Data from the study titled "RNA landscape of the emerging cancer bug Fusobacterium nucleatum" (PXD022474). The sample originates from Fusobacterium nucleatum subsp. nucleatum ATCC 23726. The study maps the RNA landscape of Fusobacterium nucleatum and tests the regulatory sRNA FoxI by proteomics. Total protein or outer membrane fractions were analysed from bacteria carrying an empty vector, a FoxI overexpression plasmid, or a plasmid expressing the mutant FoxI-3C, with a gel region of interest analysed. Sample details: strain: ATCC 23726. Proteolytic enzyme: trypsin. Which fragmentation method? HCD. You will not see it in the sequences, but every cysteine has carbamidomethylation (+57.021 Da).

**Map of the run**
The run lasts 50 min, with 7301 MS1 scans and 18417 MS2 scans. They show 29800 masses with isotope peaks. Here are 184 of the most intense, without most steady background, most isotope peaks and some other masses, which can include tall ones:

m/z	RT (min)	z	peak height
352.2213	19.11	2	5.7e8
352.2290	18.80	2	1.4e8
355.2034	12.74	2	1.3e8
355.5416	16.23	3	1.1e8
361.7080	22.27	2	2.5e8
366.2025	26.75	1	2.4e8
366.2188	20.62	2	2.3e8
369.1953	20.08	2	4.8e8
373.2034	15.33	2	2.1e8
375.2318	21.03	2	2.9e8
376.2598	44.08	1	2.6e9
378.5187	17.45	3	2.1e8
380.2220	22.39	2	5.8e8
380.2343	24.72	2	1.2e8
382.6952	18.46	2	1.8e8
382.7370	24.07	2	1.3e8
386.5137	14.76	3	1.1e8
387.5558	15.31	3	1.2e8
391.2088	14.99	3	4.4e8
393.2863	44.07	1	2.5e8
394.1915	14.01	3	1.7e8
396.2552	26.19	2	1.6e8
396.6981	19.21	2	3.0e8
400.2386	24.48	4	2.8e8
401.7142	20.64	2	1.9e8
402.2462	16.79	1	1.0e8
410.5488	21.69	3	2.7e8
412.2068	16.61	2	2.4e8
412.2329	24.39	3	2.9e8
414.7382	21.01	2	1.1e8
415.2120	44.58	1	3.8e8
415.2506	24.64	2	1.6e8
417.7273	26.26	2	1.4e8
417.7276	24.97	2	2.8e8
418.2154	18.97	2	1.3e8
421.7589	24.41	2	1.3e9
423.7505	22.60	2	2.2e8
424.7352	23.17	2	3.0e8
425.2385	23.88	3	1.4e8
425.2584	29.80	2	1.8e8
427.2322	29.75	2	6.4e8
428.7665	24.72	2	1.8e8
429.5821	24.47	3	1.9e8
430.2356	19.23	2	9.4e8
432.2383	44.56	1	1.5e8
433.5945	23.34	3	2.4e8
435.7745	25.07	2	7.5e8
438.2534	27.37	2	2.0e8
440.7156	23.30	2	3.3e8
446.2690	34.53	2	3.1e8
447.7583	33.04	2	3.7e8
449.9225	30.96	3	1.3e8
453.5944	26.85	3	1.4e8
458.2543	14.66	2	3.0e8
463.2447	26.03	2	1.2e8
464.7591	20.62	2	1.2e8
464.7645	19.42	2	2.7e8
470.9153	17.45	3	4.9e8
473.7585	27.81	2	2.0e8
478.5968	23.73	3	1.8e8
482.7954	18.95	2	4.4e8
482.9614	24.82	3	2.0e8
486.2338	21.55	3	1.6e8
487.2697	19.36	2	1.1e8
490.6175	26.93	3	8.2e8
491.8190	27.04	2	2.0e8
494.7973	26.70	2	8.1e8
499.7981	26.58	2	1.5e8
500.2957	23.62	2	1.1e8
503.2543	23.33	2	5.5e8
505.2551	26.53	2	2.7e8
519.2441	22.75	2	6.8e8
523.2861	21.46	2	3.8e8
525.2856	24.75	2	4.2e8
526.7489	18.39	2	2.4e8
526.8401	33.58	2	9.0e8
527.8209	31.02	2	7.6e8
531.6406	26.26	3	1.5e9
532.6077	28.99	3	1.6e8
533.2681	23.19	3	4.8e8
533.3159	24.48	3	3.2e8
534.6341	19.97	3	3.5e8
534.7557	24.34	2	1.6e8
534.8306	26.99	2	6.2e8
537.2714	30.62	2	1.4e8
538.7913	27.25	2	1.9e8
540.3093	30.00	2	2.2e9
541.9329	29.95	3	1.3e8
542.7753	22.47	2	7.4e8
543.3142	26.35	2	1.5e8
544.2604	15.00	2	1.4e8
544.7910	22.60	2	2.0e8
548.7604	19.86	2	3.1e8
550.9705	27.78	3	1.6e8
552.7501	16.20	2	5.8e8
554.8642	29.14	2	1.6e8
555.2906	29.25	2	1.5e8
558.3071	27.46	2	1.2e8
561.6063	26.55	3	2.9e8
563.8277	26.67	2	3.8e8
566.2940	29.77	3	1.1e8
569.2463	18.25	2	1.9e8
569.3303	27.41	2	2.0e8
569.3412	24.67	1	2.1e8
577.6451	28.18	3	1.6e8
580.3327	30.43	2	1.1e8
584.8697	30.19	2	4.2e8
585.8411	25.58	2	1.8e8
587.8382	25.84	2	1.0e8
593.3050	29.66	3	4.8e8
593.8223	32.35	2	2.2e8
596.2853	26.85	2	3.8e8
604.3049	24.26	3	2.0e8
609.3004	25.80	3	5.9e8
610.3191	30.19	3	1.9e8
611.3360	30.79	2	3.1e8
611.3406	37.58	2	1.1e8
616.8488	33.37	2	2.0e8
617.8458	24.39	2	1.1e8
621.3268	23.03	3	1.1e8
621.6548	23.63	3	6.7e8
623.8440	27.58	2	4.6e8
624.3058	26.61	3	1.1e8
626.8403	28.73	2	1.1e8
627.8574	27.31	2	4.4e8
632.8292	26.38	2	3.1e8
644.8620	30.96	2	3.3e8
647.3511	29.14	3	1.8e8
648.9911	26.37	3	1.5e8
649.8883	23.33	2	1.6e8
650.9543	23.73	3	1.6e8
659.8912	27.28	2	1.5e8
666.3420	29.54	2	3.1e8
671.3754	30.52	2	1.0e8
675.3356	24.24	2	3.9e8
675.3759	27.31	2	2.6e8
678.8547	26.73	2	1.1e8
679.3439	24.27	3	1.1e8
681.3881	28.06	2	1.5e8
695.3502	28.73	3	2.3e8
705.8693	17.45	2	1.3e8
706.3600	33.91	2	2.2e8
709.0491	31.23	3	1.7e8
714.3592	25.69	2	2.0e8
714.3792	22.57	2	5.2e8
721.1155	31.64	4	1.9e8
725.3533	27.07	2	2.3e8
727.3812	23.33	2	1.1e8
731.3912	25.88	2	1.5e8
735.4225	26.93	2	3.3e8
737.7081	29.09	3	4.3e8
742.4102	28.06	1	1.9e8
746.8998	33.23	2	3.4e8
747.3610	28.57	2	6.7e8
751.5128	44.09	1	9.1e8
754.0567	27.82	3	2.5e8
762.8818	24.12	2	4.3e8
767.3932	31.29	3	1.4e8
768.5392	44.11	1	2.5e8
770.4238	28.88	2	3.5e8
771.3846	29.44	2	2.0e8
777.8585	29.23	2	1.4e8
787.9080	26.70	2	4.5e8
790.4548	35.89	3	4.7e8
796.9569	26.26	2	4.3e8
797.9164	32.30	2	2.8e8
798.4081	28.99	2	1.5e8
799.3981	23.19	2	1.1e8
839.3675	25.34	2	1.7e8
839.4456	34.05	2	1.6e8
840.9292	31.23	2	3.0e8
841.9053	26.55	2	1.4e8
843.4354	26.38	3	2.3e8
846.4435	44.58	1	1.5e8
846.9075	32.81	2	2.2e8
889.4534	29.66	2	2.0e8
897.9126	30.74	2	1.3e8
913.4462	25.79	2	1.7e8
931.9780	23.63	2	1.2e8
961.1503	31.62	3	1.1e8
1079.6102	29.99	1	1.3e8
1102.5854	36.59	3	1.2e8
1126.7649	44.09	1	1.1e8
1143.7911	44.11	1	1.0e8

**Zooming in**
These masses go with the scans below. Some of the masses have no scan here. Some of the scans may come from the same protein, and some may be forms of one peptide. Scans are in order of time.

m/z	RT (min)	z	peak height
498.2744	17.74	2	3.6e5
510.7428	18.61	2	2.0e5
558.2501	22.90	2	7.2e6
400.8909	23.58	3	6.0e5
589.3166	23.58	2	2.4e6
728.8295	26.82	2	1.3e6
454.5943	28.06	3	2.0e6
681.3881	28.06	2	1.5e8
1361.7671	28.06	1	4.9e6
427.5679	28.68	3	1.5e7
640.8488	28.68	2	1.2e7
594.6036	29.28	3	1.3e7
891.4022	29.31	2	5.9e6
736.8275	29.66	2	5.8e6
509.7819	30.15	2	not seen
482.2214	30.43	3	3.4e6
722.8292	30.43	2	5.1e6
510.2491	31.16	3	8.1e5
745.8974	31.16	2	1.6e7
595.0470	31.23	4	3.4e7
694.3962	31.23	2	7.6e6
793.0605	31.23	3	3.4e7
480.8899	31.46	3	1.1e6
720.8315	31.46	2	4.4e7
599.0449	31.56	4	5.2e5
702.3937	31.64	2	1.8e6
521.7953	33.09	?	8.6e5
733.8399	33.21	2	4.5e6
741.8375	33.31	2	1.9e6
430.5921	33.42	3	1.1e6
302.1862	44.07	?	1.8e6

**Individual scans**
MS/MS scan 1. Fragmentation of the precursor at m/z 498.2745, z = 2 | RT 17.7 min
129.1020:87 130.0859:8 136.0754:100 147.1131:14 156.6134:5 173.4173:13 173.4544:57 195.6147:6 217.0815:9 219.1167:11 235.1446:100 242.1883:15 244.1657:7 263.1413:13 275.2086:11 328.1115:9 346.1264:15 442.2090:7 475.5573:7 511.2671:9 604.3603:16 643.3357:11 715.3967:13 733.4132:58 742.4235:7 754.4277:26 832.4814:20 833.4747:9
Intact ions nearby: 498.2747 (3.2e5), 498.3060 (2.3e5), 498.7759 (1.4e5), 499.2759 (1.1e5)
Peptide: YVESELKK (confident, 98%)
Assignments: 235.1446 -> a2 | 136.0754 -> imm Y | 129.1020 -> y1-H2O | 733.4132 -> y6 | 832.4814 -> y7 | 604.3603 -> y5 | 346.1264 -> internal ESE | 242.1883 -> internal LK | 147.1131 -> y1 | 263.1413 -> b2 | 715.3967 -> y6-H2O | 275.2086 -> y2 | 217.0815 -> internal ES | 130.0859 -> y1-NH3

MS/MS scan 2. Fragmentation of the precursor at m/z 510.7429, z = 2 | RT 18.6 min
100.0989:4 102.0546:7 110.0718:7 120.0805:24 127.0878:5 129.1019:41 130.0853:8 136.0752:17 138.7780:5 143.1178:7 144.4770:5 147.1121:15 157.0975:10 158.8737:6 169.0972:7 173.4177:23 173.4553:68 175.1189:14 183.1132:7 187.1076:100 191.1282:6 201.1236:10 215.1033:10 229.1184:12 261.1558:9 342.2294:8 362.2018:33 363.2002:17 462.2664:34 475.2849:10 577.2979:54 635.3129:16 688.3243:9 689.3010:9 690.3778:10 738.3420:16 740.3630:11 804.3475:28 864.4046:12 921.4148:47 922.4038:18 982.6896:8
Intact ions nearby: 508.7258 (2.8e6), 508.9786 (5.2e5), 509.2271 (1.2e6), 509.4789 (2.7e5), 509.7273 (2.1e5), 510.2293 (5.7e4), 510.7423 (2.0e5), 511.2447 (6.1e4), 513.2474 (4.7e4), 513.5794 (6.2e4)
Peptide: VGDNCITGGK (confident, 99%)
Assignments: 187.1076 -> y2-NH3 | 921.4148 -> y9 | 129.1019 -> a2 | 362.2018 -> y4 | 635.3129 -> y6 | 147.1121 -> y1 | 864.4046 -> y8 | 475.2849 -> y5 | 157.0975 -> b2 | 261.1558 -> y3 | 130.0853 -> y1-NH3

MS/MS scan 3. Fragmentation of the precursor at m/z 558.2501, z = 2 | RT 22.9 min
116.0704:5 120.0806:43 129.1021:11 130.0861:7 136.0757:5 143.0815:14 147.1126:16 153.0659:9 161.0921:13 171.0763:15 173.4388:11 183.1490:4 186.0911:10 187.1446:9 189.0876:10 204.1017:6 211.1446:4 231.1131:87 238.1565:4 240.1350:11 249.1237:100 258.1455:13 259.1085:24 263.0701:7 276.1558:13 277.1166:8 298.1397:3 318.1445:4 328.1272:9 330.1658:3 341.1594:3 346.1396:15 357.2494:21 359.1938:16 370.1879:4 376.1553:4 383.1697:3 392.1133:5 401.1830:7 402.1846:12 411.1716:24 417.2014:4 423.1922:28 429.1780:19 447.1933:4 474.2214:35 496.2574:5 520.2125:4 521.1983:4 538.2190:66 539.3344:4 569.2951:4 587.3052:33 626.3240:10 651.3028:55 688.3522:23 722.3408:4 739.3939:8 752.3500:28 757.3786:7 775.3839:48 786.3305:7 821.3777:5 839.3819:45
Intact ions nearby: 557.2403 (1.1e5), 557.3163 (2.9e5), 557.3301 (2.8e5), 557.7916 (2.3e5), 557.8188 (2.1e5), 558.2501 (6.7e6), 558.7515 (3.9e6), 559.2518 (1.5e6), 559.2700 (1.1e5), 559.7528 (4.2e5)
Peptide: EFSTLDM(ox)EK (confident, 99%)
Assignments: 249.1237 -> a2 | 538.2190 -> y4 | 651.3028 -> y5 | 775.3839 -> y7-CH4SO | 839.3819 -> y7 | 120.0806 -> imm F | 474.2214 -> y4-CH4SO | 587.3052 -> y5-CH4SO | 423.1922 -> y3 | 752.3500 -> y6 | 259.1085 -> b2-H2O | 688.3522 -> y6-CH4SO | 147.1126 -> y1 | 359.1938 -> y3-CH4SO | 346.1396 -> b3-H2O | 171.0763 -> internal ST-H2O | 258.1455 -> y2-H2O | 161.0921 -> internal ST-CO | 276.1558 -> y2 | 129.1021 -> y1-H2O | 189.0876 -> internal ST | 277.1166 -> b2 | 263.0701 -> internal DM(ox) | 130.0861 -> y1-NH3 | 392.1133 -> internal DM(ox)E | 821.3777 -> y7-H2O | 417.2014 -> internal STLD | 376.1553 -> internal LDM(ox) | 520.2125 -> y4-H2O | 330.1658 -> internal TLD

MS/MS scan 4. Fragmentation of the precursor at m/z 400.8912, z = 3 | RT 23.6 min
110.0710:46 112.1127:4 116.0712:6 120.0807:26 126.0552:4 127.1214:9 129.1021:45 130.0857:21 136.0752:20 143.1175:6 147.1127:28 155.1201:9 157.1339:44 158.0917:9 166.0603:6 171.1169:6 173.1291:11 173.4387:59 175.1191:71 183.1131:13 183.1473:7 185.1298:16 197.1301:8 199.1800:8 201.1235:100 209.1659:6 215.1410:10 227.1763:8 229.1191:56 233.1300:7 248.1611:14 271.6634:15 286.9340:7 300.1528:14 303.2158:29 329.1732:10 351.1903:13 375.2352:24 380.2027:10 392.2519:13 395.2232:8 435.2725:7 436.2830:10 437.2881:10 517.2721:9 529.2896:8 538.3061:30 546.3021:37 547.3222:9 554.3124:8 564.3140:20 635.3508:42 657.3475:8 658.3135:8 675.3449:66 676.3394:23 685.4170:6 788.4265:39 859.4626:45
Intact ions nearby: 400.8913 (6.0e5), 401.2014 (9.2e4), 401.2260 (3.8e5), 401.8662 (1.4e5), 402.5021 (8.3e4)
Peptide: IDLAIENEKR (confident, 99%)
Assignments: 201.1235 -> a2 | 175.1191 -> y1 | 675.3449 -> y5 | 229.1191 -> b2 | 859.4626 -> y7 | 788.4265 -> y6 | 546.3021 -> y4 | 303.2158 -> y2 | 329.1732 -> y5-H2O²⁺ | 158.0917 -> y1-NH3 | 658.3135 -> y5-NH3 | 395.2232 -> parent-NH3³⁺

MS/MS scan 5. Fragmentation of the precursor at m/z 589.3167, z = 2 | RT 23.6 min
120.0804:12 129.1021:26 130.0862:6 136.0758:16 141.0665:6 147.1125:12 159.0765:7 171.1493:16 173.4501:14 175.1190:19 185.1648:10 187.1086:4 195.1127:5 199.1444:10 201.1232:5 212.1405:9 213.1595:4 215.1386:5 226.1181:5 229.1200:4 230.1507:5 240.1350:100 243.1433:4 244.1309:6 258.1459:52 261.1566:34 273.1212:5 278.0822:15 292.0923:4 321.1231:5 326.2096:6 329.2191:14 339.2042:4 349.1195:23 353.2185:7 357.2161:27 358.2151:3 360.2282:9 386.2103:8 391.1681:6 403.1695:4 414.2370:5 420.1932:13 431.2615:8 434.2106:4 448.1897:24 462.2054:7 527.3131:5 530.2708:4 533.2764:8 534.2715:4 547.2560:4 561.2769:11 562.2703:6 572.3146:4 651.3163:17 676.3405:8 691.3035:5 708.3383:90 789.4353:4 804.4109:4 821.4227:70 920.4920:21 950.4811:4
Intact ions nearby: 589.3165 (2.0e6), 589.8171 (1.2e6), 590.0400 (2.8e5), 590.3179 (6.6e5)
Peptide: GTVVIGGM(diox)AVNK (probable, 90%)
Assignments: 240.1350 -> b3-H2O | 708.3383 -> y7 | 821.4227 -> y8 | 258.1459 -> b3 | 261.1566 -> y2 | 357.2161 -> b4 | 129.1021 -> y1-H2O | 448.1897 -> internal M(diox)AVN | 349.1195 -> internal GGM(diox)A | 920.4920 -> y9 | 651.3163 -> y6 | 171.1493 -> internal VV-CO | 278.0822 -> internal GGM(diox) | 329.2191 -> a4 | 147.1125 -> y1 | 185.1648 -> internal VI-CO | 199.1444 -> internal VV | 360.2282 -> y3 | 431.2615 -> y4 | 159.0765 -> b2 | 130.0862 -> y1-NH3 | 244.1309 -> y2-NH3 | 391.1681 -> internal IGGM(diox) | 141.0665 -> b2-H2O | 414.2370 -> y4-NH3 | 527.3131 -> b6 | 691.3035 -> y7-NH3 | 230.1507 -> a3 | 201.1232 -> internal TV | 213.1595 -> internal VI | 339.2042 -> b4-H2O

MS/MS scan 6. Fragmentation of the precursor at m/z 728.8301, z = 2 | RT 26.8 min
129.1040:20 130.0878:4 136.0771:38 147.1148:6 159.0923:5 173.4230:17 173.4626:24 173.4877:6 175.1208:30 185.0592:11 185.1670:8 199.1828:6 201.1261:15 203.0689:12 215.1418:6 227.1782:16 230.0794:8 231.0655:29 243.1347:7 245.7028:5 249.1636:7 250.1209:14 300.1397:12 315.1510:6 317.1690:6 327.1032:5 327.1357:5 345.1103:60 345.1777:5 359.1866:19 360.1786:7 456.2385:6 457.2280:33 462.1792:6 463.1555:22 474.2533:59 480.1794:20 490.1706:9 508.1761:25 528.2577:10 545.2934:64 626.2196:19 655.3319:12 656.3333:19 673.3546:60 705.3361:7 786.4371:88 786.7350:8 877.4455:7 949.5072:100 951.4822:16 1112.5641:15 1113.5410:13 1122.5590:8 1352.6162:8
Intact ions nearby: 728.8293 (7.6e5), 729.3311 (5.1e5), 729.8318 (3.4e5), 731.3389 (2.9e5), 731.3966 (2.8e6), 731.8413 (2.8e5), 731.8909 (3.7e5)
Peptide: DDNYYLQAPW(ox)R (likely, 70%); alternatively DDNYYLQAP(ox)WR (unlikely, 5%); alternatively something unlisted (unlikely, 25%)
Same sequence; the site is what is uncertain.
Assignments (first sequence): 949.5072 -> y7 | 786.4371 -> y6 | 545.2934 -> y4 | 673.3546 -> y5 | 345.1103 -> b3 | 474.2533 -> y3 | 136.0771 -> imm Y | 457.2280 -> y3-NH3 | 175.1208 -> y1 | 231.0655 -> b2 | 508.1761 -> b4 | 480.1794 -> a4 | 656.3333 -> y5-NH3 | 359.1866 -> y2-H2O | 1112.5641 -> y8 | 203.0689 -> a2 | 300.1397 -> internal PW(ox) | 490.1706 -> b4-H2O | 230.0794 -> internal DN | 327.1032 -> b3-H2O | 159.0923 -> imm W

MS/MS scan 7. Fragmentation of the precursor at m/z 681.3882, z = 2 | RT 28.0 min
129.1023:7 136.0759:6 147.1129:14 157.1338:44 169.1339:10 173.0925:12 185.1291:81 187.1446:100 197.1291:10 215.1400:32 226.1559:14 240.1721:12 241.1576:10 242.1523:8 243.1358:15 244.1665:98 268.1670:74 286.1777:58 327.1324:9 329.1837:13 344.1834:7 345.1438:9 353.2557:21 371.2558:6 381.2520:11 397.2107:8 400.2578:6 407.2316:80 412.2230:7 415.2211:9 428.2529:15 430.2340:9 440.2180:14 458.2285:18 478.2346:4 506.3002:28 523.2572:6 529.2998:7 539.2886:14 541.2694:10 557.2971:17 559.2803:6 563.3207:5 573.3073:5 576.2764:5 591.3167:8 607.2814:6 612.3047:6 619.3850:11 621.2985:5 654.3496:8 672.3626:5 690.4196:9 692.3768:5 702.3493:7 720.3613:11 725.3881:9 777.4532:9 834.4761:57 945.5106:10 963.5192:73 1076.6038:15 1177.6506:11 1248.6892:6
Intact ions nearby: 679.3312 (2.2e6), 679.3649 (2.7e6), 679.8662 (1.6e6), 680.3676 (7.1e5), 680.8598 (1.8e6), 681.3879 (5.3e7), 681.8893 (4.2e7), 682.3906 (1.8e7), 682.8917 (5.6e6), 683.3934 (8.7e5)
Peptide: IATIEGSAIVYPK (confident, 99%)
Assignments: 187.1446 -> internal TI-CO | 244.1665 -> y2 | 185.1291 -> b2 | 407.2316 -> y3 | 268.1670 -> b3-H2O | 963.5192 -> y9 | 286.1777 -> b3 | 834.4761 -> y8 | 157.1338 -> a2 | 215.1400 -> internal TI | 506.3002 -> y4 | 1076.6038 -> y10 | 243.1358 -> internal IE | 147.1129 -> y1 | 226.1559 -> y2-H2O | 329.1837 -> internal GSAI | 173.0925 -> internal AT | 1177.6506 -> y11 | 619.3850 -> y5 | 381.2520 -> b4-H2O | 197.1291 -> internal TI-H2O | 945.5106 -> y9-H2O | 777.4532 -> y7 | 415.2211 -> internal ATIE | 725.3881 -> b8-H2O | 690.4196 -> y6 | 345.1438 -> internal EGSA | 654.3496 -> b7-H2O | 344.1834 -> internal TIE | 129.1023 -> y1-H2O | 1248.6892 -> y12 | 136.0759 -> imm Y | 672.3626 -> b7

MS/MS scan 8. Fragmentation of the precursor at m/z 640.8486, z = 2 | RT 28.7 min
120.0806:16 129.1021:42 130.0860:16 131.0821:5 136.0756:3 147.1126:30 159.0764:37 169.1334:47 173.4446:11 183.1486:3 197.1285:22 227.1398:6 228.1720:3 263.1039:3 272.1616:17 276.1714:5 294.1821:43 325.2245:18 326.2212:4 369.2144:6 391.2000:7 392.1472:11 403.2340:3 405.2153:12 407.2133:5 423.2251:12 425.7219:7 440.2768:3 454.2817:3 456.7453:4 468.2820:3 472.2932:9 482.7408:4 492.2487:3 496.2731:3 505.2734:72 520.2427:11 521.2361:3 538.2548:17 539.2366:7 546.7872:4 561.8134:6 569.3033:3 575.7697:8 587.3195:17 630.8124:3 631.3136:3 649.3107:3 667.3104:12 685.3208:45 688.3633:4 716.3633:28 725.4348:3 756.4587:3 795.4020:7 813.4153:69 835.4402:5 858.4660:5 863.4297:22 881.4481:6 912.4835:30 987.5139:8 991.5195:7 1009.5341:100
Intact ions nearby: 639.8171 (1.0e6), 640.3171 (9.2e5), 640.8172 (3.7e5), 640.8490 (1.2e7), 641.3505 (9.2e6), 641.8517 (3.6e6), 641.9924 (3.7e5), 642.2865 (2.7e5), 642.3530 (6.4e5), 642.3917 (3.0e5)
Peptide: TGLPVKFDEFK (confident, 99%)
Assignments: 1009.5341 -> y8 | 505.2734 -> y8²⁺ | 813.4153 -> y6 | 169.1334 -> internal PV-CO | 685.3208 -> y5 | 294.1821 -> y2 | 129.1021 -> y1-H2O | 159.0764 -> b2 | 147.1126 -> y1 | 912.4835 -> y7 | 716.3633 -> internal PVKFDE | 197.1285 -> internal PV | 325.2245 -> internal PVK | 587.3195 -> internal PVKFD | 538.2548 -> y4 | 272.1616 -> b3 | 130.0860 -> y1-NH3 | 120.0806 -> imm F | 423.2251 -> y3 | 667.3104 -> y5-H2O | 405.2153 -> y3-H2O | 520.2427 -> y4-H2O | 392.1472 -> internal FDE | 472.2932 -> internal PVKF | 987.5139 -> b9 | 391.2000 -> internal KFD | 991.5195 -> y8-H2O | 795.4020 -> y6-H2O | 369.2144 -> b4 | 561.8134 -> y9²⁺ | 858.4660 -> b8 | 276.1714 -> y2-H2O | 131.0821 -> a2 | 407.2133 -> y6²⁺ | 456.7453 -> y7²⁺ | 263.1039 -> internal FD | 468.2820 -> b5 | 228.1720 -> internal VK | 725.4348 -> b7-H2O | 496.2731 -> y8-H2O²⁺

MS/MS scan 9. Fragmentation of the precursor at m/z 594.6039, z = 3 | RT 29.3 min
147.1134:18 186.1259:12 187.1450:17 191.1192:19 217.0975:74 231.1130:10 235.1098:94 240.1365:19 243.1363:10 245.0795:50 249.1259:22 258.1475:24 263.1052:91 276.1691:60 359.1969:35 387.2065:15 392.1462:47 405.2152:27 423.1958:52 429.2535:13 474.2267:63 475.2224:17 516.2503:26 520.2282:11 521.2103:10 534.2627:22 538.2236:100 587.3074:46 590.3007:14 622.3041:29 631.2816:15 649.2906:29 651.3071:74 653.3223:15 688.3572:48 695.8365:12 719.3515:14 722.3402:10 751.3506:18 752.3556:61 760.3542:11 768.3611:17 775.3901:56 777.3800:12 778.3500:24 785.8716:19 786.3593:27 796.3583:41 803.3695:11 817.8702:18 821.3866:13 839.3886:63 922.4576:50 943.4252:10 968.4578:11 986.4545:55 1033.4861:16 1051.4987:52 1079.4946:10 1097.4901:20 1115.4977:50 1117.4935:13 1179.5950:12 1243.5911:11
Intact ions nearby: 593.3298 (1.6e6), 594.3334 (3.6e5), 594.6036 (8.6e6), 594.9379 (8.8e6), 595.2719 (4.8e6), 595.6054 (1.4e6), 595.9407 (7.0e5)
Relative to scan 3, the neutral mass is about 666.30 Da heavier. Shared peaks include that scan's y1, y3, y4, y5, y6 and y7. Shifted by that mass: scan 3's b2 to 943.4252 (b7 here).
Peptide: FDEFKEFSTLDM(ox)EK (confident, 99%)
Assignments: 538.2236 -> y4 | 235.1098 -> a2 | 263.1052 -> b2 | 651.3071 -> y5 | 839.3886 -> y7 | 752.3556 -> y6 | 775.3901 -> y7-CH4SO | 986.4545 -> y8 | 423.1958 -> y3 | 1051.4987 -> y9-CH4SO | 922.4576 -> y8-CH4SO | 1115.4977 -> y9 | 245.0795 -> internal DE | 688.3572 -> y6-CH4SO | 392.1462 -> b3 | 587.3074 -> y5-CH4SO | 796.3583 -> b6 | 359.1969 -> y3-CH4SO | 622.3041 -> y10²⁺ | 405.2152 -> internal EFK | 258.1475 -> y2-H2O | 778.3500 -> b6-H2O | 534.2627 -> internal EFKE | 1097.4901 -> y9-H2O | 785.8716 -> y13-CH4SO²⁺ | 147.1134 -> y1 | 751.3506 -> y12-H2O²⁺ | 817.8702 -> y13²⁺ | 768.3611 -> a6 | 387.2065 -> internal EFK-H2O | 590.3007 -> y10-CH4SO²⁺ | 821.3866 -> y7-H2O | 1179.5950 -> y10-CH4SO | 695.8365 -> y11²⁺ | 760.3542 -> y12²⁺ | 1243.5911 -> y10 | 968.4578 -> y8-H2O | 943.4252 -> b7 | 521.2103 -> b4-H2O

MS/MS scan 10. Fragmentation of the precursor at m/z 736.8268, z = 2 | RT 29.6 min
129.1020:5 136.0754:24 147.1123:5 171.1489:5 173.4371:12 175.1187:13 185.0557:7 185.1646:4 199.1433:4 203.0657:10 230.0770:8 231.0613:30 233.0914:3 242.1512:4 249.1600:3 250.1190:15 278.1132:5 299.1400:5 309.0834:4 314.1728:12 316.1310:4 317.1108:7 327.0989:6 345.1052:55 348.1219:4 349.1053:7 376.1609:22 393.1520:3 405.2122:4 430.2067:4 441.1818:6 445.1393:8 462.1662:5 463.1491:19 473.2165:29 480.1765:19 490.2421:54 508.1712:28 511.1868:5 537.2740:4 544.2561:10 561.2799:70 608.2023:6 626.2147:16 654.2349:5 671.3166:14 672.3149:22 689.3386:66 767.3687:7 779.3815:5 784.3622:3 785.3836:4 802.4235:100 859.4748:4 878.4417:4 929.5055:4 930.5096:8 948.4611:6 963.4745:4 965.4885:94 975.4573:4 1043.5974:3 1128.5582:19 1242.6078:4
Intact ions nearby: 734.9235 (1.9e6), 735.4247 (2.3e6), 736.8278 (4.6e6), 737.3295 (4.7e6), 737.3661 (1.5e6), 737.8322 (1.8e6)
Peptide: DDNYYLQAPW(diox)R (probable, 90%)
Assignments: 802.4235 -> y6 | 965.4885 -> y7 | 561.2799 -> y4 | 689.3386 -> y5 | 345.1052 -> b3 | 490.2421 -> y3 | 231.0613 -> b2 | 473.2165 -> y3-NH3 | 508.1712 -> b4 | 136.0754 -> imm Y | 672.3149 -> y5-NH3 | 376.1609 -> y2-NH3 | 480.1765 -> a4 | 1128.5582 -> y8 | 250.1190 -> internal NY-CO | 175.1187 -> y1 | 544.2561 -> y4-NH3 | 203.0657 -> a2 | 230.0770 -> internal DN | 317.1108 -> a3 | 441.1818 -> internal NYY | 948.4611 -> y7-NH3 | 278.1132 -> internal NY | 405.2122 -> internal YLQ | 316.1310 -> internal PW(diox) | 242.1512 -> internal LQ

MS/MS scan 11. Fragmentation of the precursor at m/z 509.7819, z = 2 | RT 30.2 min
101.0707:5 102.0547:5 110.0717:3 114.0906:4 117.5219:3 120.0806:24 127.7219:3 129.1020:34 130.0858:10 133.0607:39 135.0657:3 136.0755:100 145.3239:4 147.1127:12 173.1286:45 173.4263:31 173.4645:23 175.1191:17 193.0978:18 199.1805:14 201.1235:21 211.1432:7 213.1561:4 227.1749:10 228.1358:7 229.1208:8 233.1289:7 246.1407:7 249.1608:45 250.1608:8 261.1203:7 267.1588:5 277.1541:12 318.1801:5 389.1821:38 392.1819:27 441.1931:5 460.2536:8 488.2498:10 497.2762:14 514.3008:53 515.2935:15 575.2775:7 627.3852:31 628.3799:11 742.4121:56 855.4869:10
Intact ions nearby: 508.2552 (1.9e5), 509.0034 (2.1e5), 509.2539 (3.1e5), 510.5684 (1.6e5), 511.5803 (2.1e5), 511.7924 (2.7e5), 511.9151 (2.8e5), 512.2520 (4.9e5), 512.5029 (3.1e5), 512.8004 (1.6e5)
Peptide: YLDIPLER (probable, 85%); alternatively something unlisted (unlikely, 15%)
Assignments: 136.0755 -> imm Y | 742.4121 -> y6 | 514.3008 -> y4 | 249.1608 -> a2 | 627.3852 -> y5 | 392.1819 -> b3 | 201.1235 -> internal LD-CO | 175.1191 -> y1 | 497.2762 -> y4-NH3 | 277.1541 -> b2 | 855.4869 -> y7 | 229.1208 -> internal LD | 211.1432 -> internal IP | 102.0547 -> imm E

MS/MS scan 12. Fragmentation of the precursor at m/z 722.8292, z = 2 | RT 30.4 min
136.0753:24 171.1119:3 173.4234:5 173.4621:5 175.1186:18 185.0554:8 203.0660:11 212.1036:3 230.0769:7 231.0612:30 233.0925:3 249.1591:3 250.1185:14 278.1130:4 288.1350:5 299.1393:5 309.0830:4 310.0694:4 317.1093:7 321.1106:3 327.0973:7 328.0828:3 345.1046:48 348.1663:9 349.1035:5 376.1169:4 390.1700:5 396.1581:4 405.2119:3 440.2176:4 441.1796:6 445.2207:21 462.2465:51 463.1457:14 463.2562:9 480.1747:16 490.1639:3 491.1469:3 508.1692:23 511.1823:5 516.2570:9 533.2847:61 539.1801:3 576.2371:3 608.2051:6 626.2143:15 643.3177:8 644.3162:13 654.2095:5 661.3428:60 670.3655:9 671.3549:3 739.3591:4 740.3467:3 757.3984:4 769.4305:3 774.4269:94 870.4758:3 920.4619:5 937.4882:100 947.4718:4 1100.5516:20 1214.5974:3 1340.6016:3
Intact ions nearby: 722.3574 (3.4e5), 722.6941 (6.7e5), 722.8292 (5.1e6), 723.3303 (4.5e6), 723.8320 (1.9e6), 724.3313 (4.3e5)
Against scan 10, this peptide measures about 28.00 Da lighter. The peaks in common include that scan's b2, b3, b4 and y1. Moved by the same mass: that scan's y3 to 462.2465, y4 to 533.2847, y5 to 661.3428, y6 to 774.4269, y7 to 937.4882.
Peptide: DDNYYLQAPW(kyn)R (probable, 90%)
Assignments: 937.4882 -> y7 | 774.4269 -> y6 | 533.2847 -> y4 | 661.3428 -> y5 | 462.2465 -> y3 | 345.1046 -> b3 | 231.0612 -> b2 | 136.0753 -> imm Y | 508.1692 -> b4 | 445.2207 -> y3-NH3 | 1100.5516 -> y8 | 175.1186 -> y1 | 480.1747 -> a4 | 250.1185 -> internal NY-CO | 644.3162 -> y5-NH3 | 203.0660 -> a2 | 348.1663 -> y2-NH3 | 516.2570 -> y4-NH3 | 317.1093 -> a3 | 230.0769 -> internal DN | 327.0973 -> b3-H2O | 441.1796 -> internal NYY | 288.1350 -> internal PW(kyn) | 920.4619 -> y7-NH3 | 654.2095 -> b5-NH3 | 278.1130 -> internal NY | 757.3984 -> y6-NH3 | 440.2176 -> internal YYL | 1214.5974 -> y9 | 491.1469 -> b4-NH3 | 405.2119 -> internal YLQ

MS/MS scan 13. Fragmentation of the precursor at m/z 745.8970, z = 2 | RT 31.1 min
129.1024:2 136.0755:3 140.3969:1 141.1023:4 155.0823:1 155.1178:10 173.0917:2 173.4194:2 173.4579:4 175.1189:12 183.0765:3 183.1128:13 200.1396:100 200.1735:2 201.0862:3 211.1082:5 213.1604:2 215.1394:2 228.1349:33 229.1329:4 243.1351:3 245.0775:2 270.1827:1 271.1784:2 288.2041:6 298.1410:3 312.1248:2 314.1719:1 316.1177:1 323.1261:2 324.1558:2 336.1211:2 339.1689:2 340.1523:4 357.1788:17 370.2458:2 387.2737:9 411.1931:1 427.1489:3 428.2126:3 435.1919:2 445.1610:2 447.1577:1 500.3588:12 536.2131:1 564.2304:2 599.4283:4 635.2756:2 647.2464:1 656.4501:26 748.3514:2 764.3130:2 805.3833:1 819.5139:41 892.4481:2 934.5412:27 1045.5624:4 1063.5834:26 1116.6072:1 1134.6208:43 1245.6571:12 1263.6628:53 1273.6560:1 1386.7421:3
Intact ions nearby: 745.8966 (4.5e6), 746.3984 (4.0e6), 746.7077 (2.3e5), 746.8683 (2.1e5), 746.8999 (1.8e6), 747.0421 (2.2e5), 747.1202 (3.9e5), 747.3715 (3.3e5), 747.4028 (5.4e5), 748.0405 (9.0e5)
Peptide: NIEAEDYGVIVIR (confident, 99%)
Assignments: 200.1396 -> a2 | 1263.6628 -> y11 | 1134.6208 -> y10 | 819.5139 -> y7 | 228.1349 -> b2 | 934.5412 -> y8 | 656.4501 -> y6 | 1063.5834 -> y9 | 357.1788 -> b3 | 175.1189 -> y1 | 500.3588 -> y4 | 1245.6571 -> y11-H2O | 387.2737 -> y3 | 288.2041 -> y2 | 211.1082 -> b2-NH3 | 340.1523 -> b3-NH3 | 599.4283 -> y5 | 243.1351 -> internal IE | 183.0765 -> internal EA-H2O | 136.0755 -> imm Y | 201.0862 -> internal EA | 428.2126 -> b4 | 271.1784 -> y2-NH3 | 173.0917 -> internal EA-CO | 445.1610 -> internal EAED | 215.1394 -> internal IE-CO | 435.1919 -> internal DYGV | 370.2458 -> y3-NH3 | 339.1689 -> b3-H2O | 213.1604 -> internal VI | 245.0775 -> internal ED | 336.1211 -> internal DYG | 411.1931 -> b4-NH3 | 316.1177 -> internal AED | 270.1827 -> internal GVI | 1116.6072 -> y10-H2O | 314.1719 -> internal IEA

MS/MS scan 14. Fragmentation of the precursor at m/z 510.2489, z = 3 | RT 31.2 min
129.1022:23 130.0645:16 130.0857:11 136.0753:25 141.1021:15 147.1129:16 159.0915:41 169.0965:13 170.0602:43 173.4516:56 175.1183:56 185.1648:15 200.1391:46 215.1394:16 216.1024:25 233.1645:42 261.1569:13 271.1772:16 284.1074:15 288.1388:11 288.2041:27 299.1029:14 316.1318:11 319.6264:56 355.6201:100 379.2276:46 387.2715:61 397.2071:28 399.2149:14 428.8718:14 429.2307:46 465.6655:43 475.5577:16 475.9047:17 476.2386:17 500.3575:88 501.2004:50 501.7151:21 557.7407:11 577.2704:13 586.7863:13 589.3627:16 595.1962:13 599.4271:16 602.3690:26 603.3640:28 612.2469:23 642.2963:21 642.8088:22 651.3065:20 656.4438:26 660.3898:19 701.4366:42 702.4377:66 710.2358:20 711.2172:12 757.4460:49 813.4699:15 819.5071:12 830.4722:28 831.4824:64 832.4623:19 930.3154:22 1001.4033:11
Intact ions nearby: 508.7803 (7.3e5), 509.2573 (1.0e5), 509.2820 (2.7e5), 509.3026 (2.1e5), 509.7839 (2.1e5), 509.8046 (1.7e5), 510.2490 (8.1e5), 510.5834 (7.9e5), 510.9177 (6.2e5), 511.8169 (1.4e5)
Relative to scan 13, this peptide measures about 37.95 Da heavier. Recurring here: that scan's y1, y2, y3, y4, y5, y6 and y7.
Peptide: NIEAEDYGVIVIR with a calcium ion in place of two protons (+37.947 Da) (unlocalised) (probable, 90%)
Assignments: 500.3575 -> y4 | 387.2715 -> y3 | 175.1183 -> y1 | 200.1391 -> a2 | 288.2041 -> y2 | 656.4438 -> y6 | 136.0753 -> imm Y | 930.3154 -> b8 | 642.2963 -> y11-H2O²⁺ | 651.3065 -> y11²⁺ | 710.2358 -> b6 | 271.1772 -> y2-NH3 | 599.4271 -> y5 | 586.7863 -> y10²⁺ | 595.1962 -> b5 | 819.5071 -> y7

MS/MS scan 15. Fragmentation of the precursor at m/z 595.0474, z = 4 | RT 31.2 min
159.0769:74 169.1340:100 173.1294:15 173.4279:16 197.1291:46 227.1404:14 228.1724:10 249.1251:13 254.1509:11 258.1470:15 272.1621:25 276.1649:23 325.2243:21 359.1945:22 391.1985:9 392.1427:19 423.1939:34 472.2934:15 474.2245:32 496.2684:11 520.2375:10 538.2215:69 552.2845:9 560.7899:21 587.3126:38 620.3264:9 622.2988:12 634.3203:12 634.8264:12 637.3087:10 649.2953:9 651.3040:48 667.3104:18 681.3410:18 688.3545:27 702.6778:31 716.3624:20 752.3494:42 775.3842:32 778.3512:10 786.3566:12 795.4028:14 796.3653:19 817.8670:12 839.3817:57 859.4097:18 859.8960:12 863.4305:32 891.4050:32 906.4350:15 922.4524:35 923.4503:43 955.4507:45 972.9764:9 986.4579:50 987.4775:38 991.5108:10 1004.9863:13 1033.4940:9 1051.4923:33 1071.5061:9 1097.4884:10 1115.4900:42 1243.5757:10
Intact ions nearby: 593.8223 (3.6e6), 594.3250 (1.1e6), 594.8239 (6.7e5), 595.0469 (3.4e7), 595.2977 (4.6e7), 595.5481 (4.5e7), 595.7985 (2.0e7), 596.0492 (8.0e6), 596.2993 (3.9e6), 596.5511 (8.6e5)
Against scan 9, this peptide measures about 595.37 Da heavier. Recurring here: scan 9's y5, y6, y7, y8, y9, y10, y10²⁺ and y13²⁺.
Peptide: TGLPVKFDEFKEFSTLDM(ox)EK (confident, 99%)
Assignments: 169.1340 -> internal PV-CO | 159.0769 -> b2 | 538.2215 -> y4 | 839.3817 -> y7 | 986.4579 -> y8 | 651.3040 -> y5 | 197.1291 -> internal PV | 955.4507 -> y15²⁺ | 923.4503 -> y15-CH4SO²⁺ | 1115.4900 -> y9 | 752.3494 -> y6 | 922.4524 -> y8-CH4SO | 423.1939 -> y3 | 1051.4923 -> y9-CH4SO | 474.2245 -> y4-CH4SO | 775.3842 -> y7-CH4SO | 891.4050 -> y14²⁺ | 702.6778 -> y17³⁺ | 688.3545 -> y6-CH4SO | 272.1621 -> b3 | 359.1945 -> y3-CH4SO | 325.2243 -> internal PVK | 716.3624 -> internal PVKFDE | 859.4097 -> y14-CH4SO²⁺ | 472.2934 -> internal PVKF | 258.1470 -> y2-H2O | 1004.9863 -> y16²⁺ | 817.8670 -> y13²⁺ | 622.2988 -> y10²⁺ | 254.1509 -> b3-H2O | 1243.5757 -> y10 | 637.3087 -> y15³⁺ | 1097.4884 -> y9-H2O | 228.1724 -> internal VK | 552.2845 -> internal FKEF | 391.1985 -> internal KFD

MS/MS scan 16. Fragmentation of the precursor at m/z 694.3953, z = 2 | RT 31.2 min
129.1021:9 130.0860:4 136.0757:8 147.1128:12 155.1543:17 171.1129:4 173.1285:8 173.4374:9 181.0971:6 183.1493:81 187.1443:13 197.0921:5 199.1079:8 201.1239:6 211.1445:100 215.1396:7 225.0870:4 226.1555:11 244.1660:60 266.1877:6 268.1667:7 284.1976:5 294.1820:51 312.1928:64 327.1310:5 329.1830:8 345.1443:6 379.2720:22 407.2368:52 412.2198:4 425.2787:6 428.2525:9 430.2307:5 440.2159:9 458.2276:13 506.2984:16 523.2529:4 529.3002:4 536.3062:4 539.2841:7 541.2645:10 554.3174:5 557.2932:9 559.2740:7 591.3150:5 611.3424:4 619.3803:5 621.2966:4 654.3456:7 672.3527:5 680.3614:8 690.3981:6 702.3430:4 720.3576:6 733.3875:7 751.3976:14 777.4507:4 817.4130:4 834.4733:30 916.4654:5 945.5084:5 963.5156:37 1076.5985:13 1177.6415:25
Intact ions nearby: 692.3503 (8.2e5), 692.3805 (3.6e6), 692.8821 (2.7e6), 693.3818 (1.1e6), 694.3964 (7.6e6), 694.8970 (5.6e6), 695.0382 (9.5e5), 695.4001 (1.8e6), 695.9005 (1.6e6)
Against scan 7, this peptide measures about 26.01 Da heavier. Shared peaks include scan 7's y2, y4, y5, y7, y8, y9, y10 and y11. Shifted by that mass: scan 7's b2 to 211.1445, b3 to 312.1928.
Peptide: (+26)-IATIEGSAIVYPK (probable, 85%); alternatively something unlisted (unlikely, 15%)
Assignments: 211.1445 -> b2 | 183.1493 -> a2 | 312.1928 -> b3 | 244.1660 -> y2 | 294.1820 -> b3-H2O | 963.5156 -> y9 | 834.4733 -> y8 | 1177.6415 -> y11 | 506.2984 -> y4 | 751.3976 -> b8-H2O | 187.1443 -> internal TI-CO | 1076.5985 -> y10 | 147.1128 -> y1 | 226.1555 -> y2-H2O | 129.1021 -> y1-H2O | 136.0757 -> imm Y | 680.3614 -> b7-H2O | 329.1830 -> internal GSAI | 215.1396 -> internal TI | 425.2787 -> b4 | 554.3174 -> b5 | 619.3803 -> y5 | 284.1976 -> a3 | 945.5084 -> y9-H2O | 777.4507 -> y7 | 611.3424 -> b6 | 536.3062 -> b5-H2O | 130.0860 -> y1-NH3

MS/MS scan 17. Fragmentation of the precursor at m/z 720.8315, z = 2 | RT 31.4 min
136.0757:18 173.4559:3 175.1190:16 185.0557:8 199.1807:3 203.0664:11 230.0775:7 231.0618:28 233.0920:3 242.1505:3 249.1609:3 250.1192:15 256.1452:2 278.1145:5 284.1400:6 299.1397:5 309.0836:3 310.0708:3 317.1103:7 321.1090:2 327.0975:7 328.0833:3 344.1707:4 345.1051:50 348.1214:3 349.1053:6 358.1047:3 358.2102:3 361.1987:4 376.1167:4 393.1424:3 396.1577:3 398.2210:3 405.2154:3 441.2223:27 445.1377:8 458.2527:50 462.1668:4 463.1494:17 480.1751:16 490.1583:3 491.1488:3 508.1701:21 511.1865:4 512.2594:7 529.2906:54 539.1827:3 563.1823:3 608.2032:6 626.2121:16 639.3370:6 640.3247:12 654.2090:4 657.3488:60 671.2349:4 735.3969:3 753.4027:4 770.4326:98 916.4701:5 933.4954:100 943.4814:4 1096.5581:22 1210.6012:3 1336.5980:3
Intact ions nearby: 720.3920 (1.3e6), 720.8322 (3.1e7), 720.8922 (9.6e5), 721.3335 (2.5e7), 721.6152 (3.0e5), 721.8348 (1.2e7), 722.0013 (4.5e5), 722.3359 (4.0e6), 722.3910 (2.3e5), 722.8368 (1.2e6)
Relative to scan 12, the neutral mass is about 4.00 Da lighter. Shared peaks include that scan's b2, b3, b4 and y1. Shifted by that mass: that scan's y3 to 458.2527, y4 to 529.2906, y5 to 657.3488, y6 to 770.4326, y7 to 933.4954.
Peptide: DDNYYLQAPWR (confident, 99%)
Assignments: 933.4954 -> y7 | 770.4326 -> y6 | 657.3488 -> y5 | 529.2906 -> y4 | 345.1051 -> b3 | 458.2527 -> y3 | 231.0618 -> b2 | 441.2223 -> y3-NH3 | 1096.5581 -> y8 | 508.1701 -> b4 | 136.0757 -> imm Y | 175.1190 -> y1 | 480.1751 -> a4 | 250.1192 -> internal NY-CO | 640.3247 -> y5-NH3 | 203.0664 -> a2 | 512.2594 -> y4-NH3 | 317.1103 -> a3 | 230.0775 -> internal DN | 327.0975 -> b3-H2O | 284.1400 -> internal PW | 916.4701 -> y7-NH3 | 278.1145 -> internal NY | 753.4027 -> y6-NH3 | 671.2349 -> b5 | 654.2090 -> b5-NH3 | 344.1707 -> y2-NH3 | 361.1987 -> y2 | 393.1424 -> internal DNY | 1210.6012 -> y9 | 490.1583 -> b4-H2O | 242.1505 -> internal LQ | 405.2154 -> internal YLQ | 256.1452 -> internal PW-CO

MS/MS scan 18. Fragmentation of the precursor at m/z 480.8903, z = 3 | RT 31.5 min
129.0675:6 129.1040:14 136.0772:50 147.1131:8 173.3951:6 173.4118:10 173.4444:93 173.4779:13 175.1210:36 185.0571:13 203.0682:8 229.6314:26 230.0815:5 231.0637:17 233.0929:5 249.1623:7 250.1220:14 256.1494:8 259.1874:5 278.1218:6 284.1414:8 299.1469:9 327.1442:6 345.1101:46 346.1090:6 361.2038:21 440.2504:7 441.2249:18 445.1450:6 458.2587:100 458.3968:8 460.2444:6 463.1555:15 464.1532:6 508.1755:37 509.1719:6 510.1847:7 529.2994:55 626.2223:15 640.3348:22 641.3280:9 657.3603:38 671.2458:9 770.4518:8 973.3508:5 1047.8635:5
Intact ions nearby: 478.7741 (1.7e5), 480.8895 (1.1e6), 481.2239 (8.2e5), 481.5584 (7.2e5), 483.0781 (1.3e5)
The same neutral mass as scan 17, at another charge and at about the same time. Shared peaks include that scan's b3, b4, b5, y1, y2, y3, y4 and y5.
Peptide: DDNYYLQAPWR (confident, 99%)
Assignments: 458.2587 -> y3 | 529.2994 -> y4 | 136.0772 -> imm Y | 345.1101 -> b3 | 657.3603 -> y5 | 508.1755 -> b4 | 175.1210 -> y1 | 229.6314 -> y3²⁺ | 640.3348 -> y5-NH3 | 361.2038 -> y2 | 441.2249 -> y3-NH3 | 231.0637 -> b2 | 671.2458 -> b5 | 284.1414 -> internal PW | 256.1494 -> internal PW-CO | 770.4518 -> y6 | 203.0682 -> a2 | 440.2504 -> y3-H2O | 230.0815 -> internal DN

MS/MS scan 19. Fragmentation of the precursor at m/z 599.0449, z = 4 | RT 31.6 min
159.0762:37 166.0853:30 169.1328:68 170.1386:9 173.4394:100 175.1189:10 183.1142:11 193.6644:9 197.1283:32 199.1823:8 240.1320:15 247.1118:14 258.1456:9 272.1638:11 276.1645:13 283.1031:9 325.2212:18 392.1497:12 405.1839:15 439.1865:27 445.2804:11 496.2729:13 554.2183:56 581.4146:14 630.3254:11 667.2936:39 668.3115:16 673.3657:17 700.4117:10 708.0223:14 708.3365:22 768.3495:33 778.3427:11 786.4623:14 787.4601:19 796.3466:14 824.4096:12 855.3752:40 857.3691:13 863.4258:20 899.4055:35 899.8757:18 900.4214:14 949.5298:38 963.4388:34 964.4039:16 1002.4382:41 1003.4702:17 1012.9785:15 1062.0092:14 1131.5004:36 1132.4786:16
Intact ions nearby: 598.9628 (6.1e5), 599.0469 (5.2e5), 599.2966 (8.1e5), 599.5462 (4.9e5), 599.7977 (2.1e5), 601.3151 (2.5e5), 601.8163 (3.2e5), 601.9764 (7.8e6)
Compared with scan 15, this peptide measures about 15.99 Da heavier. The peaks in common include that scan's b2 and b3. Shifted by that mass: that scan's y3 to 439.1865, y4 to 554.2183, y5 to 667.2936, y6 to 768.3495, y7 to 855.3752.
Peptide: TGLPVKFDEFKEFSTLDM(diox)EK (probable, 90%)
Assignments: 554.2183 -> y4 | 1002.4382 -> y8 | 855.3752 -> y7 | 667.2936 -> y5 | 159.0762 -> b2 | 1131.5004 -> y9 | 899.4055 -> y14²⁺ | 963.4388 -> y15²⁺ | 768.3495 -> y6 | 439.1865 -> y3 | 325.2212 -> internal PVK | 1012.9785 -> y16²⁺ | 392.1497 -> internal LDM(diox) | 272.1638 -> b3 | 258.1456 -> y2-H2O

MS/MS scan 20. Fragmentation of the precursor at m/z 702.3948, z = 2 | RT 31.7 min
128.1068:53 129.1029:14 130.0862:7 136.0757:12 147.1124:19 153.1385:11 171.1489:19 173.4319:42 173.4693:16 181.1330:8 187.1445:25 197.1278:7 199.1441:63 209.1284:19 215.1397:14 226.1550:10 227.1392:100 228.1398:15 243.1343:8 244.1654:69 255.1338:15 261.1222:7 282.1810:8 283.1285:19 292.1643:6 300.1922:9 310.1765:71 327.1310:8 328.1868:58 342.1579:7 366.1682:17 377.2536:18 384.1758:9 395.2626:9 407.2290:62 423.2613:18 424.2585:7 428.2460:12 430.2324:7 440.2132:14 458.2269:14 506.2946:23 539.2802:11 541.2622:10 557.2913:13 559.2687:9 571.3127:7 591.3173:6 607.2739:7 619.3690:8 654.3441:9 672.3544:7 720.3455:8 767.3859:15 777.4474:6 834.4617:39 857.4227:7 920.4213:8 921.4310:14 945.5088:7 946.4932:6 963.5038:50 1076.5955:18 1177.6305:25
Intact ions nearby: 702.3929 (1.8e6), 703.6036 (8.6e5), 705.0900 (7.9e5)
Compared with scan 7, this peptide measures about 42.01 Da heavier. Recurring here: scan 7's y2, y3, y4, y7, y8, y9, y10 and y11. Moved by the same mass: that scan's b2 to 227.1392, b3 to 328.1868.
Peptide: (ac)-IATIEGSAIVYPK (probable, 85%); alternatively something unlisted (unlikely, 15%)
Assignments: 227.1392 -> b2 | 310.1765 -> b3-H2O | 244.1654 -> y2 | 199.1441 -> a2 | 407.2290 -> y3 | 328.1868 -> b3 | 128.1068 -> a1 | 963.5038 -> y9 | 834.4617 -> y8 | 1177.6305 -> y11 | 187.1445 -> internal TI-CO | 506.2946 -> y4 | 209.1284 -> b2-H2O | 147.1124 -> y1 | 1076.5955 -> y10 | 423.2613 -> b4-H2O | 228.1398 -> b2+i | 767.3859 -> b8-H2O | 129.1029 -> y1-H2O | 215.1397 -> internal TI | 136.0757 -> imm Y | 226.1550 -> y2-H2O | 300.1922 -> a3 | 619.3690 -> y5 | 243.1343 -> internal IE | 197.1278 -> internal TI-H2O | 130.0862 -> y1-NH3 | 945.5088 -> y9-H2O | 261.1222 -> internal YP | 777.4474 -> y7 | 946.4932 -> y9-NH3

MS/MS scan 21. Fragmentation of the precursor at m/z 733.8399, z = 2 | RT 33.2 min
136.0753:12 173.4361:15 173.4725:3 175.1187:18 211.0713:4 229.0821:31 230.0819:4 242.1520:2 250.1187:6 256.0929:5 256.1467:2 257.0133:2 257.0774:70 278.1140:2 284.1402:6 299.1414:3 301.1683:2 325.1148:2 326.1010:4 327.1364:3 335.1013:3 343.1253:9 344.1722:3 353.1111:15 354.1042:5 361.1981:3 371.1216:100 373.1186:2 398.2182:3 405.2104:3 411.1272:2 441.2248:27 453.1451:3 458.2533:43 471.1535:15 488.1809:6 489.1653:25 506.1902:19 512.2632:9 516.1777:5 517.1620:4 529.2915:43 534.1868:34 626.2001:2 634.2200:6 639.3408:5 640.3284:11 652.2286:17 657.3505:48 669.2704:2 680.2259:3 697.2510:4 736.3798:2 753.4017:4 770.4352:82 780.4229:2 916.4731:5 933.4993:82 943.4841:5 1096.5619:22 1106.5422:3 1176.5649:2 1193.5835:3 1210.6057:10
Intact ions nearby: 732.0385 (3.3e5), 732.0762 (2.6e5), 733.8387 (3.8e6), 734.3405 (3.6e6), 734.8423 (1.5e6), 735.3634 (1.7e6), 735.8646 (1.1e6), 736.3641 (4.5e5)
Against scan 18, the neutral mass is about 26.02 Da heavier. Recurring here: scan 18's y1, y2, y3, y4, y5 and y6. Moved by the same mass: scan 18's b2 to 257.0774, b3 to 371.1216, b4 to 534.1868, b5 to 697.2510.
Peptide: (+26)-DDNYYLQAPWR (likely, 75%); alternatively something unlisted (unlikely, 25%)
Assignments: 371.1216 -> b3 | 770.4352 -> y6 | 933.4993 -> y7 | 257.0774 -> b2 | 657.3505 -> y5 | 458.2533 -> y3 | 529.2915 -> y4 | 534.1868 -> b4 | 229.0821 -> a2 | 441.2248 -> y3-NH3 | 1096.5619 -> y8 | 506.1902 -> a4 | 175.1187 -> y1 | 353.1111 -> b3-H2O | 136.0753 -> imm Y | 640.3284 -> y5-NH3 | 1210.6057 -> y9 | 512.2632 -> y4-NH3 | 343.1253 -> a3 | 284.1402 -> internal PW | 250.1187 -> internal NY-CO | 516.1777 -> b4-H2O | 916.4731 -> y7-NH3 | 517.1620 -> b4-NH3 | 697.2510 -> b5 | 753.4017 -> y6-NH3 | 680.2259 -> b5-NH3 | 1193.5835 -> y9-NH3 | 361.1981 -> y2 | 299.1414 -> internal YY-CO | 327.1364 -> internal YY | 344.1722 -> y2-NH3 | 256.1467 -> internal PW-CO | 242.1520 -> internal LQ | 278.1140 -> internal NY

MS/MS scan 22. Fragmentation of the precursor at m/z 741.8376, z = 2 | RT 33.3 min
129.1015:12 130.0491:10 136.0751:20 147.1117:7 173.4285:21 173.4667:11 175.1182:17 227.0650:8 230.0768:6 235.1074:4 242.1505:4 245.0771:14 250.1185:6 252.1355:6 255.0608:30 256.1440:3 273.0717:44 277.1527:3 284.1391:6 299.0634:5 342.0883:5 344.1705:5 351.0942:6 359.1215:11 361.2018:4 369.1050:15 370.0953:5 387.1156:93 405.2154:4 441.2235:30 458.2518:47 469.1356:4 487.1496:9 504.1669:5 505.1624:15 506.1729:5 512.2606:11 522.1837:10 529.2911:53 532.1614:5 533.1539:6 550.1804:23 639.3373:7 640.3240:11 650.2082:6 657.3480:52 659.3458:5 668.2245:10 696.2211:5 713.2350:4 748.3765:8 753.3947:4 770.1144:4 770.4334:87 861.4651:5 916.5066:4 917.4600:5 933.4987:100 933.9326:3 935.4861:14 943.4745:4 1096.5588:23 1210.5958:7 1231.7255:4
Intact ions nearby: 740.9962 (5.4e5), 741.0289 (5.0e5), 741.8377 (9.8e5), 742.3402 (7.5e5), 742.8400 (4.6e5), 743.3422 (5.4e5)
Relative to scan 18, the neutral mass is about 42.01 Da heavier. The peaks in common include that scan's y1, y2, y3, y4 and y5. Moved by the same mass: scan 18's b2 to 273.0717, b3 to 387.1156, b4 to 550.1804.
Peptide: (ac)-DDNYYLQAPWR (possible, 55%); alternatively something unlisted (possible, 45%)
Assignments: 933.4987 -> y7 | 387.1156 -> b3 | 770.4334 -> y6 | 529.2911 -> y4 | 657.3480 -> y5 | 458.2518 -> y3 | 273.0717 -> b2 | 441.2235 -> y3-NH3 | 255.0608 -> b2-H2O | 550.1804 -> b4 | 1096.5588 -> y8 | 136.0751 -> imm Y | 175.1182 -> y1 | 369.1050 -> b3-H2O | 245.0771 -> a2 | 512.2606 -> y4-NH3 | 640.3240 -> y5-NH3 | 359.1215 -> a3 | 522.1837 -> a4 | 130.0491 -> a1 | 1210.5958 -> y9 | 284.1391 -> internal PW | 533.1539 -> b4-NH3 | 230.0768 -> internal DN | 370.0953 -> b3-NH3 | 532.1614 -> b4-H2O | 344.1705 -> y2-NH3 | 696.2211 -> b5-NH3 | 242.1505 -> internal LQ | 753.3947 -> y6-NH3 | 361.2018 -> y2 | 405.2154 -> internal YLQ | 713.2350 -> b5 | 277.1527 -> internal YL | 256.1440 -> internal PW-CO

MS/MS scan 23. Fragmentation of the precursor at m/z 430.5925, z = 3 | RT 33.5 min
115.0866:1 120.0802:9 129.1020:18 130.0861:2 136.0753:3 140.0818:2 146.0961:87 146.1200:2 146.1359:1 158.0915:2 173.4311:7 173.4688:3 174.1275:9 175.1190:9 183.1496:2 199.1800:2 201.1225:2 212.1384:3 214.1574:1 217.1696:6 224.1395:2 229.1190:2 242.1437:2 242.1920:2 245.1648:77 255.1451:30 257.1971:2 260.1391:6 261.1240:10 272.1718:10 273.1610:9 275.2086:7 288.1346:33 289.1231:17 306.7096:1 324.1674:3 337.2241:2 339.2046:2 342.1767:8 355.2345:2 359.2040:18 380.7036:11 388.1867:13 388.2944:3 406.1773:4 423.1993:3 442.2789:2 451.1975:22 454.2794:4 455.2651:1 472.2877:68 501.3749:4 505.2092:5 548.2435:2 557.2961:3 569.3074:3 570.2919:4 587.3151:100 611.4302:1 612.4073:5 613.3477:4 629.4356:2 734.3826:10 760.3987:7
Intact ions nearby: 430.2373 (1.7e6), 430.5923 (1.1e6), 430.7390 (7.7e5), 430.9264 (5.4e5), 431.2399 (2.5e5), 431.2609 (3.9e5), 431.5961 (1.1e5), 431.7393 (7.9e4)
Peptide: (+26)-FNYPIQLLKK (likely, 70%); alternatively something unlisted (unlikely, 30%)
Assignments: 146.0961 -> a1 | 288.1346 -> b2 | 451.1975 -> b3 | 129.1020 -> y1-H2O | 120.0802 -> imm F | 275.2086 -> y2 | 260.1391 -> a2 | 612.4073 -> y5-NH3 | 501.3749 -> y4 | 388.2944 -> y3 | 136.0753 -> imm Y | 423.1993 -> a3 | 629.4356 -> y5 | 339.2046 -> internal PIQ | 355.2345 -> internal IQL | 130.0861 -> y1-NH3 | 257.1971 -> y2-H2O | 548.2435 -> b4 | 306.7096 -> y5-NH3²⁺

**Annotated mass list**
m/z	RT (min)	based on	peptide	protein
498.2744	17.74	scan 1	YVESELKK	Abortive phage resistance protein (D5REN1)
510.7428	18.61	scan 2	VGDNCITGGK	proS
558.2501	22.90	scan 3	EFSTLDM(ox)EK	wlbA
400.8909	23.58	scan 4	IDLAIENEKR	Abortive phage resistance protein (D5REN1)
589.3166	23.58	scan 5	GTVVIGGM(diox)AVNK	wlbA
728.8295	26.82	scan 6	DDNYYLQAPW(ox)R (uncertain)	wlbA, if the peptide is right
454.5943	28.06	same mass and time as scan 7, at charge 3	IATIEGSAIVYPK	wlbA
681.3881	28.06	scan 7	IATIEGSAIVYPK	wlbA
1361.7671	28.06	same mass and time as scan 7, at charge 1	IATIEGSAIVYPK	wlbA
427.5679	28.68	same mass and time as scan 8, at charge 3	TGLPVKFDEFK	wlbA
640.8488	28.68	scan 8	TGLPVKFDEFK	wlbA
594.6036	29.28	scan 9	FDEFKEFSTLDM(ox)EK	wlbA
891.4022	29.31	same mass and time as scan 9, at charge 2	FDEFKEFSTLDM(ox)EK	wlbA
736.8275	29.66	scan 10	DDNYYLQAPW(diox)R	wlbA
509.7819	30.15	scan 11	YLDIPLER	proS
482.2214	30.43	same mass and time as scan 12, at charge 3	DDNYYLQAPW(kyn)R	wlbA
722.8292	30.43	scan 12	DDNYYLQAPW(kyn)R	wlbA
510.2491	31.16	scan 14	NIEAEDYGVIVIR with a calcium ion in place of two protons (+37.947 Da); the site is not settled	wlbA
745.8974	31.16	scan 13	NIEAEDYGVIVIR	wlbA
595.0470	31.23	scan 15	TGLPVKFDEFKEFSTLDM(ox)EK	wlbA
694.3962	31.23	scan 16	(+26)-IATIEGSAIVYPK	wlbA
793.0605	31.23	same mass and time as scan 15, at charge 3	TGLPVKFDEFKEFSTLDM(ox)EK	wlbA
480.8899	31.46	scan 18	DDNYYLQAPWR	wlbA
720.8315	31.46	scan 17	DDNYYLQAPWR	wlbA
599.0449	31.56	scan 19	TGLPVKFDEFKEFSTLDM(diox)EK	wlbA
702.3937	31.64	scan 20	(ac)-IATIEGSAIVYPK	wlbA
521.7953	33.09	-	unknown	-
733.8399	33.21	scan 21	(+26)-DDNYYLQAPWR (uncertain)	wlbA, if the peptide is right
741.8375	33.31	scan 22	(ac)-DDNYYLQAPWR (uncertain)	wlbA, if the peptide is right
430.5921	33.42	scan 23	(+26)-FNYPIQLLKK (uncertain)	wlbA, if the peptide is right
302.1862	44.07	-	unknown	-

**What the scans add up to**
- Scans 1 and 4: 2 peptides of Abortive phage resistance protein (HMPREF0397_1666, D5REN1). These scans cover residues 254-261 and 279-288 of its 314 residues.
- Scans 2 and 11: 2 peptides of Proline--tRNA ligase (proS, D5RFE3). These scans cover residues 268-275 and 389-398 of its 567 residues.
- Scans 3, 5, 7, 8, 9, 10, 12, 13, 14, 15, 16, 17, 18, 19 and 20: 8 peptides of Oxidoreductase, NAD-binding domain protein (wlbA, D5RFG6). These scans cover residues 164-174, 216-228, 234-246, 259-270 and 340-359 of its 359 residues. Scans 6, 21, 22 and 23 may belong here too.